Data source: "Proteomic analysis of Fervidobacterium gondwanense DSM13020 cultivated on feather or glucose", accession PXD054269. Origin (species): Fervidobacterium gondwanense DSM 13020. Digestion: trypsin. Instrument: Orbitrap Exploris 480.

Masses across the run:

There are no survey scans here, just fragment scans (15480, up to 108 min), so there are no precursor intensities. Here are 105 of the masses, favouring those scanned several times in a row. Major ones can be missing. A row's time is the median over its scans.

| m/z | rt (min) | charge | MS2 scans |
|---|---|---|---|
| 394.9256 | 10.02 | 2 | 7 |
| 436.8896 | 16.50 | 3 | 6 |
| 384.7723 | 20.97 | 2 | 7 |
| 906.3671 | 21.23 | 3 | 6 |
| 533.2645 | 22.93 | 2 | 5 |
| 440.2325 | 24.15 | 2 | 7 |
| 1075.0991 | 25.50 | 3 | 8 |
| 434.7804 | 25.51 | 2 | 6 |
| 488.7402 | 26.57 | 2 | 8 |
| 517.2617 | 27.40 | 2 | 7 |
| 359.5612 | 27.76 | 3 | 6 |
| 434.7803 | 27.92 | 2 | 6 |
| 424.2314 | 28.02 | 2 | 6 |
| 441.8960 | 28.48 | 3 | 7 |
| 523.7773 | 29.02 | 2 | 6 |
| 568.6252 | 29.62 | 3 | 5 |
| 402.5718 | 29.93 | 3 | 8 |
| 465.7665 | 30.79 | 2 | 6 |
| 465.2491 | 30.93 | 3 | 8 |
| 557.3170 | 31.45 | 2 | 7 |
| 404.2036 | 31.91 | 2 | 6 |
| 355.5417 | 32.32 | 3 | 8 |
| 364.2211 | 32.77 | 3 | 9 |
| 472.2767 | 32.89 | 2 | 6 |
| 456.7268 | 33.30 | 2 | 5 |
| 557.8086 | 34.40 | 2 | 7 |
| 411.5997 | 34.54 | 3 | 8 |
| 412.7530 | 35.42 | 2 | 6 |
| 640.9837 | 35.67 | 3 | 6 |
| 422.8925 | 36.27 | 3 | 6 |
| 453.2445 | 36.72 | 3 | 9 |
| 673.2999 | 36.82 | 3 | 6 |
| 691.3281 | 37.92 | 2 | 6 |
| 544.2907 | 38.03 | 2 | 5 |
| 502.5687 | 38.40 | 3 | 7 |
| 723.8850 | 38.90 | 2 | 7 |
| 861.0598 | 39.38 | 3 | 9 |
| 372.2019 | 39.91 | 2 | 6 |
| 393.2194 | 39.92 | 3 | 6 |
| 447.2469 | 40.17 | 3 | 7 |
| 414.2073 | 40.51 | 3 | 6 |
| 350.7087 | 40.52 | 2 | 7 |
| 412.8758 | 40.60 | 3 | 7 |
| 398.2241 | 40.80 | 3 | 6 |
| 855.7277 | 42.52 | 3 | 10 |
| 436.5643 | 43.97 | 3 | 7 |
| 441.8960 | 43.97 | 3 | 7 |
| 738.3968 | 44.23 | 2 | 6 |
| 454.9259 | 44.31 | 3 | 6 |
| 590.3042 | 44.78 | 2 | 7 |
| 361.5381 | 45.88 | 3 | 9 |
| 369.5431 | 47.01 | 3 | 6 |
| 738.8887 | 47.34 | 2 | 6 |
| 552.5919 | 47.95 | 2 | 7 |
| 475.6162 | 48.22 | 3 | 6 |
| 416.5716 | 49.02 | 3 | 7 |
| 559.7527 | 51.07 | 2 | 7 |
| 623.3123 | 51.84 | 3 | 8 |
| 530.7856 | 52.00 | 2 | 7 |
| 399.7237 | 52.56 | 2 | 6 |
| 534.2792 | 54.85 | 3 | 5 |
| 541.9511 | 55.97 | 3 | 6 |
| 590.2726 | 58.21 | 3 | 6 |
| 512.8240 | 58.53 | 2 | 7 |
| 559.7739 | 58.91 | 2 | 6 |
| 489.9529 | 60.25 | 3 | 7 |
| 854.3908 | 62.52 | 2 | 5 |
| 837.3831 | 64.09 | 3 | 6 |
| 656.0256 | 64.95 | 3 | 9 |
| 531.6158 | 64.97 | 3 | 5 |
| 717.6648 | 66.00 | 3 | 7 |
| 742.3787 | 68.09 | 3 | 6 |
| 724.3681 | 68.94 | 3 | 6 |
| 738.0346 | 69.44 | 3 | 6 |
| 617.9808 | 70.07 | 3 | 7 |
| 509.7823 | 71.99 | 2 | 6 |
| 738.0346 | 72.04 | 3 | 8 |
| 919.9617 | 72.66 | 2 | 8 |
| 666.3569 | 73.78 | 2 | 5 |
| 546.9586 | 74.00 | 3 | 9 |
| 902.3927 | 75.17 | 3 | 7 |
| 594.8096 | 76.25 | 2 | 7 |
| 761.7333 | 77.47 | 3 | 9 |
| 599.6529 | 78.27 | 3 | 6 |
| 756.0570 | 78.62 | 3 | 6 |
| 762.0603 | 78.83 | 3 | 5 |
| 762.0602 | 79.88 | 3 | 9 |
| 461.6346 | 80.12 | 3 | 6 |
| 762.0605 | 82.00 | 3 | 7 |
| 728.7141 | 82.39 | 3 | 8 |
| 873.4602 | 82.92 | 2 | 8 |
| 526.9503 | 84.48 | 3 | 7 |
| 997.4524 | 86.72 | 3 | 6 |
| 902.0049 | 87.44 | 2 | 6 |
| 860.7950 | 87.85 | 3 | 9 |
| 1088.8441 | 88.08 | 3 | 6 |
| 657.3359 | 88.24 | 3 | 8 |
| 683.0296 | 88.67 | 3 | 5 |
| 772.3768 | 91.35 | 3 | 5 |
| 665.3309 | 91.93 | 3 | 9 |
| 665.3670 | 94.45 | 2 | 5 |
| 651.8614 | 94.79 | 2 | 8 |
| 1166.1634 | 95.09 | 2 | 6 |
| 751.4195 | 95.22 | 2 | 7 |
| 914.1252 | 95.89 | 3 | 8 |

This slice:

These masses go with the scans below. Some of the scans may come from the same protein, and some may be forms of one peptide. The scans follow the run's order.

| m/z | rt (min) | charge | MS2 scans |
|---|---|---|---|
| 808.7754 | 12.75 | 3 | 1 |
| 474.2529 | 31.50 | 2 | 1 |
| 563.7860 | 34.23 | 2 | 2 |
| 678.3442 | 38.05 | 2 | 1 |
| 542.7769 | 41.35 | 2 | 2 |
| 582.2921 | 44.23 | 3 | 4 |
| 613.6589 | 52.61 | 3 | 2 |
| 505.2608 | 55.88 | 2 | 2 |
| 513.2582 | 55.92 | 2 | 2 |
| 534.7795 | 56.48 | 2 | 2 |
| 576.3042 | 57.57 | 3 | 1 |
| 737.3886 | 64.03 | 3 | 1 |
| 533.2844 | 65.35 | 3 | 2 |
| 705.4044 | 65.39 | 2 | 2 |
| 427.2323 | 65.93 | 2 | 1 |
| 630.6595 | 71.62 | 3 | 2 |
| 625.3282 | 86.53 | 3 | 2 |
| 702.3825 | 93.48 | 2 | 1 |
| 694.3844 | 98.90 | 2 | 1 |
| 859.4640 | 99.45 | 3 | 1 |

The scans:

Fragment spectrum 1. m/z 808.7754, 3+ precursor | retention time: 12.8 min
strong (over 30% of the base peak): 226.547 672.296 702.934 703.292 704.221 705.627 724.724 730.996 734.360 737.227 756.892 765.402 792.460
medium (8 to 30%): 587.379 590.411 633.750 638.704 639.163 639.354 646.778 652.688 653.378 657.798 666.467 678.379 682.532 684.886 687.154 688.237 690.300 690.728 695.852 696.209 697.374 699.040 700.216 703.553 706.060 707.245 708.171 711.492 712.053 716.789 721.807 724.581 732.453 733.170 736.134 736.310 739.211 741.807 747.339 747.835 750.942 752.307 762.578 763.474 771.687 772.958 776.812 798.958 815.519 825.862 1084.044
Explained peaks: no assignments
Candidates, best first: none found

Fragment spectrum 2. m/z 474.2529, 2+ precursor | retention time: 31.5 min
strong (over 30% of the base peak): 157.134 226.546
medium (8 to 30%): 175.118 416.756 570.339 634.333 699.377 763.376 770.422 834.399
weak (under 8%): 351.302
Explained peaks: 157.134 [a2], 699.377 [y7-CH4SO], 570.339 [y6-CH4SO], 763.376 [y7], 634.333 [y6], 834.399 [y8], 175.118 [y1]
Candidates, best first:
1. IAEGAAM(+15.99)IR (prob. 95%)

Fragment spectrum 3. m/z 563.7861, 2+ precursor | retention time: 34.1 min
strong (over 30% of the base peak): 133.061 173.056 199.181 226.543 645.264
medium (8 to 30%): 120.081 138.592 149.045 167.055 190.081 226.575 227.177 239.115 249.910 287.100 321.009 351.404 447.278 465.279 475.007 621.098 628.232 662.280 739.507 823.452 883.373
Explained peaks: no assignments
Candidates, best first: no confident match

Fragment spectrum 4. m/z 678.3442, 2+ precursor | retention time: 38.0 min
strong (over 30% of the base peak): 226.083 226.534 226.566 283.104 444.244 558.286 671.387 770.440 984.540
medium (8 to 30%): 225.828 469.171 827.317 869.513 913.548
Explained peaks: 444.244 [y4], 770.440 [y7], 558.286 [y5], 226.083 [b2-H2O], 283.104 [b3-H2O], 984.540 [y9], 869.513 [y8], 469.171 [b5-H2O]
Candidates, best first:
1. ENGADVVINPAEK (prob. 90%)

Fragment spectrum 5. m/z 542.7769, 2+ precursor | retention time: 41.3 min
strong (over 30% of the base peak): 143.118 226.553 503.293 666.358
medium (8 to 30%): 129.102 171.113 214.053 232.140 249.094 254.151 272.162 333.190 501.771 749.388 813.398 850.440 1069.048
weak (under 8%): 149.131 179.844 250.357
Explained peaks: 666.358 [y6], 503.293 [y5], 143.118 [a2], 813.398 [y7], 171.113 [b2], 850.440 [y8-CH4SO], 272.162 [b3], 333.190 [y3], 232.140 [y2], 254.151 [b3-H2O]
Candidates, best first:
1. GLTM(+15.99)YGITGR (prob. 99%)

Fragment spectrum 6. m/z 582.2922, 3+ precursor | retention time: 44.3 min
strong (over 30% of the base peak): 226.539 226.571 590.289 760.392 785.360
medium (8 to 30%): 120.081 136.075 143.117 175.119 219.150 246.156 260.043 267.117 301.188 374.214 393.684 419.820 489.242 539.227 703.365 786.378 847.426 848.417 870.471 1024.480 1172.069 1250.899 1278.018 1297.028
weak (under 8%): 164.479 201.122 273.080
Explained peaks: no assignments
Candidates, best first: no peptide assigned

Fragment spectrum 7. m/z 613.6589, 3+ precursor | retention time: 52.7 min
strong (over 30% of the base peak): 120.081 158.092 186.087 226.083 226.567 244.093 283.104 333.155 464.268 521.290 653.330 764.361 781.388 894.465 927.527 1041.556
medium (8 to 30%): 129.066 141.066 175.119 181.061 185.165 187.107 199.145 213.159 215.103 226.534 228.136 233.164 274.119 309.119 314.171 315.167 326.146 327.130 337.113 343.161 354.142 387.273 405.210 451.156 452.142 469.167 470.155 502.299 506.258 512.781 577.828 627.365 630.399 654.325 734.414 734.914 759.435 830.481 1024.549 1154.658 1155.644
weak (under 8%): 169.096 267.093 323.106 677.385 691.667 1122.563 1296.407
Explained peaks: 927.527 [y8], 464.268 [y8++], 158.092 [y1-NH3], 283.104 [b3-H2O], 226.083 [b2-H2O], 521.290 [y9++], 244.093 [b2], 1154.658 [y10], 627.365 [y11++], 577.828 [y10++], 469.167 [b5-H2O], 185.165 [int VI-CO], 215.103 [int DV], 387.273 [y3], 354.142 [b4-H2O], 734.914 [y13++ 13C], 314.171 [int DVV], 630.399 [y5], 199.145 [int VV], 512.781 [y9-NH3++], 734.414 [y13++], 187.107 [int DV-CO], 1024.549 [y9-NH3], 343.161 [int GADV], 759.435 [y6], 830.481 [y7], 175.119 [y1], 502.299 [y4], 213.159 [int VI], 129.066 [int GA], 228.136 [int IN], 470.155 [b5-NH3], 169.096 [int PA]
Candidates, best first:
1. ENGADVVINPAEKDLVR (prob. 99%)
Likely co-fragmented peptide: NAFIQFTGNSK, 2+, precursor 613.81. Ions: 186.087 [b2], 333.155 [b3], 405.210 [y4], 506.258 [y5], 653.330 [y6], 781.388 [y7], 894.465 [y8]

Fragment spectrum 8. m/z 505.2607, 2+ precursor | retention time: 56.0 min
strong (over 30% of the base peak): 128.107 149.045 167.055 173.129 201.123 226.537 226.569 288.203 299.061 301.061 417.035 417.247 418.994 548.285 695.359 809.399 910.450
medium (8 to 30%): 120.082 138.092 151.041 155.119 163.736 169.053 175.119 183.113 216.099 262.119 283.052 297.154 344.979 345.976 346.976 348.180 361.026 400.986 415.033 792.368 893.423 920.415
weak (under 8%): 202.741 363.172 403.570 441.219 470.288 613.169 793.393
Explained peaks: 809.399 [y6], 695.359 [y5], 910.450 [y7], 288.203 [y2], 173.129 [a2], 548.285 [y4], 417.247 [y3], 201.123 [b2], 175.119 [y1], 792.368 [y6-NH3], 893.423 [y7-NH3], 216.099 [int TN], 120.082 [Imm-F], 297.154 [b3-H2O], 183.113 [b2-H2O], 262.119 [int NF], 348.180 [y5++]
Candidates, best first:
1. VTNFMELR (prob. 99%)

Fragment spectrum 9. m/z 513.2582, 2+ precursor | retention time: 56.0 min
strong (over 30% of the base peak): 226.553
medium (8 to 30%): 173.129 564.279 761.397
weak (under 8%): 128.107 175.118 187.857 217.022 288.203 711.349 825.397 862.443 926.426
Relative to scan 8, this peptide measures about 16.00 Da heavier. Recurring here: that scan's y1 and y2. Shifted by that mass: scan 8's y4 to 564.279, y5 to 711.349, y6 to 825.397, y7 to 926.426.
Explained peaks: 761.397 [y6-CH4SO], 173.129 [a2], 564.279 [y4], 862.443 [y7-CH4SO], 711.349 [y5], 825.397 [y6], 926.426 [y7], 288.203 [y2], 175.118 [y1]
Candidates, best first:
1. VTNFM(+15.99)ELR (prob. 99%)

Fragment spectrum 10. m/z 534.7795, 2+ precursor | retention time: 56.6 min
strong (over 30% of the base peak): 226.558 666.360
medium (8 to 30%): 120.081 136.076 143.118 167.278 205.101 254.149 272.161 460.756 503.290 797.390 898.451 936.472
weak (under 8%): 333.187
Relative to scan 5, this peptide measures about 15.99 Da lighter. Shared peaks include that scan's b3, y3, y5 and y6. Moved by the same mass: that scan's y7 to 797.390.
Explained peaks: 666.360 [y6], 503.290 [y5], 272.161 [b3], 143.118 [a2], 898.451 [y8], 797.390 [y7], 136.076 [Imm-Y], 254.149 [b3-H2O], 333.187 [y3]
Candidates, best first:
1. GLTMYGITGR (prob. 99%)

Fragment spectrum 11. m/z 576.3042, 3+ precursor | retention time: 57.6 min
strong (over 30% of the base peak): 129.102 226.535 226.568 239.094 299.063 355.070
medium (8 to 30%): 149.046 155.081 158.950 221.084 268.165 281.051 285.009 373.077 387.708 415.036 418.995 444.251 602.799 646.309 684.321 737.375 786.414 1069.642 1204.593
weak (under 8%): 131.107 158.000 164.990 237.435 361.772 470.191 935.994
Explained peaks: 129.102 [a2], 737.375 [y13++], 646.309 [y5], 268.165 [int PGL], 602.799 [y10++], 1204.593 [y10], 387.708 [y6++], 444.251 [y7++]
Candidates, best first:
1. GVPGLVSDDLKNDELR (prob. 90%)

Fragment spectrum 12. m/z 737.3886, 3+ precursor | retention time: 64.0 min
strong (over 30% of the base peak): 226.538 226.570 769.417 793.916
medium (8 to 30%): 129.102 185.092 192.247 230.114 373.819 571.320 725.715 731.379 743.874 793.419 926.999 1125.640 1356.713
Explained peaks: 769.417 [y7], 793.916 [y14++ 13C], 793.419 [y14++], 1125.640 [y10], 926.999 [y17++], 731.379 [parent-H2O+++], 743.874 [y13++], 230.114 [b2], 571.320 [y5]
Candidates, best first:
1. QTAGPGLVMTEVEKPTELGPR (prob. 90%)

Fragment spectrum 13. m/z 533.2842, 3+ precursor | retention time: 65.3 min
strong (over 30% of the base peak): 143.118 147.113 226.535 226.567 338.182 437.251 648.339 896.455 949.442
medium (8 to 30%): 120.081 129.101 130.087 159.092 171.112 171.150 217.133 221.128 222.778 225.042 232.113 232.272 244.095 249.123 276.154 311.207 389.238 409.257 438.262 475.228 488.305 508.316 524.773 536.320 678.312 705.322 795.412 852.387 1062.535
Explained peaks: 437.251 [b4], 147.113 [y1], 949.442 [y7], 338.182 [int VTH], 129.101 [y1-H2O], 536.320 [b5], 130.087 [y1-NH3], 171.150 [a2], 852.387 [y6], 705.322 [y5], 1062.535 [y8], 409.257 [a4], 120.081 [Imm-F], 276.154 [y2], 475.228 [y7++], 438.262 [b8-H2O++], 159.092 [Imm-W]
Candidates, best first:
1. VVTHVLPFDQWEK (prob. 99%)
Likely co-fragmented peptide: GLTFC(+57.02)VLEK, 2+, precursor 533.78. Ions: 171.112 [b2], 389.238 [y3], 488.305 [y4], 648.339 [y5], 795.412 [y6], 896.455 [y7]

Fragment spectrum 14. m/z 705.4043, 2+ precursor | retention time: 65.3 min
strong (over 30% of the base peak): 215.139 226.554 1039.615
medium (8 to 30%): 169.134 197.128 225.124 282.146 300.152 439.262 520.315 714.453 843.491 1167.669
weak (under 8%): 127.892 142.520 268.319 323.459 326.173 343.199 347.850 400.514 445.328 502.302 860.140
Explained peaks: 1039.615 [y9], 215.139 [a2], 843.491 [y7], 282.146 [b3-H2O], 1167.669 [y11], 169.134 [int PV-CO], 225.124 [b2-H2O], 520.315 [y9++], 197.128 [int PV], 300.152 [b3], 714.453 [y6], 326.173 [int PVE], 502.302 [y4]
Candidates, best first:
1. EIGAPVELVQQVK (prob. 99%)

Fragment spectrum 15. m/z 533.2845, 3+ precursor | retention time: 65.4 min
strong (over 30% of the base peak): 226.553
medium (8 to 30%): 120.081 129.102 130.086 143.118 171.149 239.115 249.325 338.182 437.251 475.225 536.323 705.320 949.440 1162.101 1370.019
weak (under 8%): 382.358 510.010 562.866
Same precursor as scan 13 and at about the same time. Recurring here: scan 13's b4, b5, y5, y7 and y7++.
Explained peaks: 949.440 [y7], 338.182 [int VTH], 437.251 [b4], 536.323 [b5], 705.320 [y5], 129.102 [y1-H2O], 171.149 [a2], 475.225 [y7++], 130.086 [y1-NH3], 120.081 [Imm-F]
Candidates, best first:
1. VVTHVLPFDQWEK (prob. 90%)

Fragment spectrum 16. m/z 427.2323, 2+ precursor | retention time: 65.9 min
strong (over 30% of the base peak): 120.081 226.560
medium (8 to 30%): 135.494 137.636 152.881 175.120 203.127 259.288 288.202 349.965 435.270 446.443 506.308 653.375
Explained peaks: 120.081 [Imm-F], 506.308 [y4], 435.270 [y3], 288.202 [y2], 653.375 [y5], 175.120 [y1]
Candidates, best first:
1. EAFAFLR (prob. 99%)

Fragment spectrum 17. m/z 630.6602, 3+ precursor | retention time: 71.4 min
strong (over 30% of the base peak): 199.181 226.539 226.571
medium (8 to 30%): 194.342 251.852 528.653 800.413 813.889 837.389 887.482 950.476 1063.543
Explained peaks: 199.181 [a2], 950.476 [y8], 837.389 [y7], 1063.543 [y9]
Candidates, best first:
1. LLDDGVDVLLEM(+15.99)SGNRK (prob. 60%)

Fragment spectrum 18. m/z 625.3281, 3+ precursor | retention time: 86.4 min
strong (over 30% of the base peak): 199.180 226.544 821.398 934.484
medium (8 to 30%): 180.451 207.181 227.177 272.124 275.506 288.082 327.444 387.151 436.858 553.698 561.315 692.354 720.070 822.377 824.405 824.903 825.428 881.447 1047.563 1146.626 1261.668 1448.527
Explained peaks: 199.180 [a2], 934.484 [y8], 821.398 [y7], 1047.563 [y9], 692.354 [y6], 227.177 [b2], 561.315 [y5], 387.151 [int DDGV], 1261.668 [y11], 824.903 [y15++ 13C], 1146.626 [y10], 824.405 [y15++], 288.082 [int DDG], 272.124 [int DGV]
Candidates, best first:
1. LLDDGVDVLLEMSGNRK (prob. 99%)

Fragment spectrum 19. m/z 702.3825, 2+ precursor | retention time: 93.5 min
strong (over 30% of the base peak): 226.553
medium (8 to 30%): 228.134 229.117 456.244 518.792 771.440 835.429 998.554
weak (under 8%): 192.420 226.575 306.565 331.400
Explained peaks: 771.440 [y7-CH4SO], 835.429 [y7], 229.117 [b2], 456.244 [b4]
Candidates, best first:
1. IDINIDALLTM(+15.99)R (prob. 90%)

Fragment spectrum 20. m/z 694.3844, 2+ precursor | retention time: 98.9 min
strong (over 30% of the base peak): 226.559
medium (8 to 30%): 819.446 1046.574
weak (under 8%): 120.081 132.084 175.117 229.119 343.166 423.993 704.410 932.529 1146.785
Explained peaks: 819.446 [y7], 1046.574 [y9], 229.119 [b2], 932.529 [y8], 704.410 [y6], 175.117 [y1]
Candidates, best first:
1. IDINIDALLTMR (prob. 99%)

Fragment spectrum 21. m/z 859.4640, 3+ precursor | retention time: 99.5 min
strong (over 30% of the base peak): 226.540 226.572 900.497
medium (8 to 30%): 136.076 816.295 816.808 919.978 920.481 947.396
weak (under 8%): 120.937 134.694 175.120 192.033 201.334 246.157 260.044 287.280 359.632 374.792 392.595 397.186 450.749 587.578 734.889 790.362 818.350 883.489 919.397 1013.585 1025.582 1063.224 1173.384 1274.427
Explained peaks: 900.497 [y7], 136.076 [Imm-Y], 450.749 [y7++], 1013.585 [y8], 883.489 [b9], 175.120 [y1]
Candidates, best first:
1. ILGVDTNGIFAEYAVIPETVLWR (prob. 60%)

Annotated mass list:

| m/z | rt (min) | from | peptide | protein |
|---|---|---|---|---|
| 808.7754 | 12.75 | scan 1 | unknown | - |
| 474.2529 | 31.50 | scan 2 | IAEGAAM(+15.99)IR | pdxS |
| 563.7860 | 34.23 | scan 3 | unknown | - |
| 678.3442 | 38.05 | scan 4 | ENGADVVINPAEK | L-threonine 3-dehydrogenase (A0A1M7SQS2) |
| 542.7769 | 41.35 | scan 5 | GLTM(+15.99)YGITGR | L-threonine 3-dehydrogenase (A0A1M7SQS2) |
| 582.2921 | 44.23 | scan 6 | unknown | - |
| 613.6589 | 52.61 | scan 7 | ENGADVVINPAEKDLVR | L-threonine 3-dehydrogenase (A0A1M7SQS2) |
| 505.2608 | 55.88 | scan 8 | VTNFMELR | Outer membrane protein beta-barrel domain-containing protein (A0A1M7SCI7) |
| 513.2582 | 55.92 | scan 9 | VTNFM(+15.99)ELR | Outer membrane protein beta-barrel domain-containing protein (A0A1M7SCI7) |
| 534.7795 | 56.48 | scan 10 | GLTMYGITGR | L-threonine 3-dehydrogenase (A0A1M7SQS2) |
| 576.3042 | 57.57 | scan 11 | GVPGLVSDDLKNDELR | Carbohydrate ABC transporter substrate-binding protein, CUT1 family (A0A1M7TIH5) |
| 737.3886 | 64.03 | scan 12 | QTAGPGLVMTEVEKPTELGPR | L-threonine 3-dehydrogenase (A0A1M7SQS2) |
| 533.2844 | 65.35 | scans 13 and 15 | VVTHVLPFDQWEK | L-threonine 3-dehydrogenase (A0A1M7SQS2) |
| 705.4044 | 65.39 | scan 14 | EIGAPVELVQQVK | pdxS |
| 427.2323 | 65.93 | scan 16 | EAFAFLR | Carbohydrate ABC transporter substrate-binding protein, CUT1 family (A0A1M7TIH5) |
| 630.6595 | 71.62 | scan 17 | LLDDGVDVLLEM(+15.99)SGNRK (uncertain) | L-threonine 3-dehydrogenase (A0A1M7SQS2), if the peptide is right |
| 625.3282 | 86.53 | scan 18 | LLDDGVDVLLEMSGNRK | L-threonine 3-dehydrogenase (A0A1M7SQS2) |
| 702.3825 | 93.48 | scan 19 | IDINIDALLTM(+15.99)R | L-threonine 3-dehydrogenase (A0A1M7SQS2) |
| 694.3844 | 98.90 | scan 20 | IDINIDALLTMR | L-threonine 3-dehydrogenase (A0A1M7SQS2) |
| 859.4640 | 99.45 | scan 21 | ILGVDTNGIFAEYAVIPETVLWR (uncertain) | L-threonine 3-dehydrogenase (A0A1M7SQS2), if the peptide is right |

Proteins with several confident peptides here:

- Scans 2 and 14: 2 peptides of Pyridoxal 5'-phosphate synthase subunit PdxS (pdxS, A0A1M7RWV8). These scans cover residues 138-146 and 187-199 of its 291 residues.
- Scans 4, 5, 7, 10, 12, 13, 15, 18, 19 and 20: 7 peptides of L-threonine 3-dehydrogenase (SAMN02745226_01148, A0A1M7SQS2). These scans cover residues 12-32, 212-228, 233-249, 274-295 and 318-330 of its 348 residues. Scans 17 and 21 may belong here too.
- Scans 11 and 16: 2 peptides of Carbohydrate ABC transporter substrate-binding protein, CUT1 family (SAMN02745226_02043, A0A1M7TIH5). These scans cover residues 229-244 and 321-327 of its 466 residues.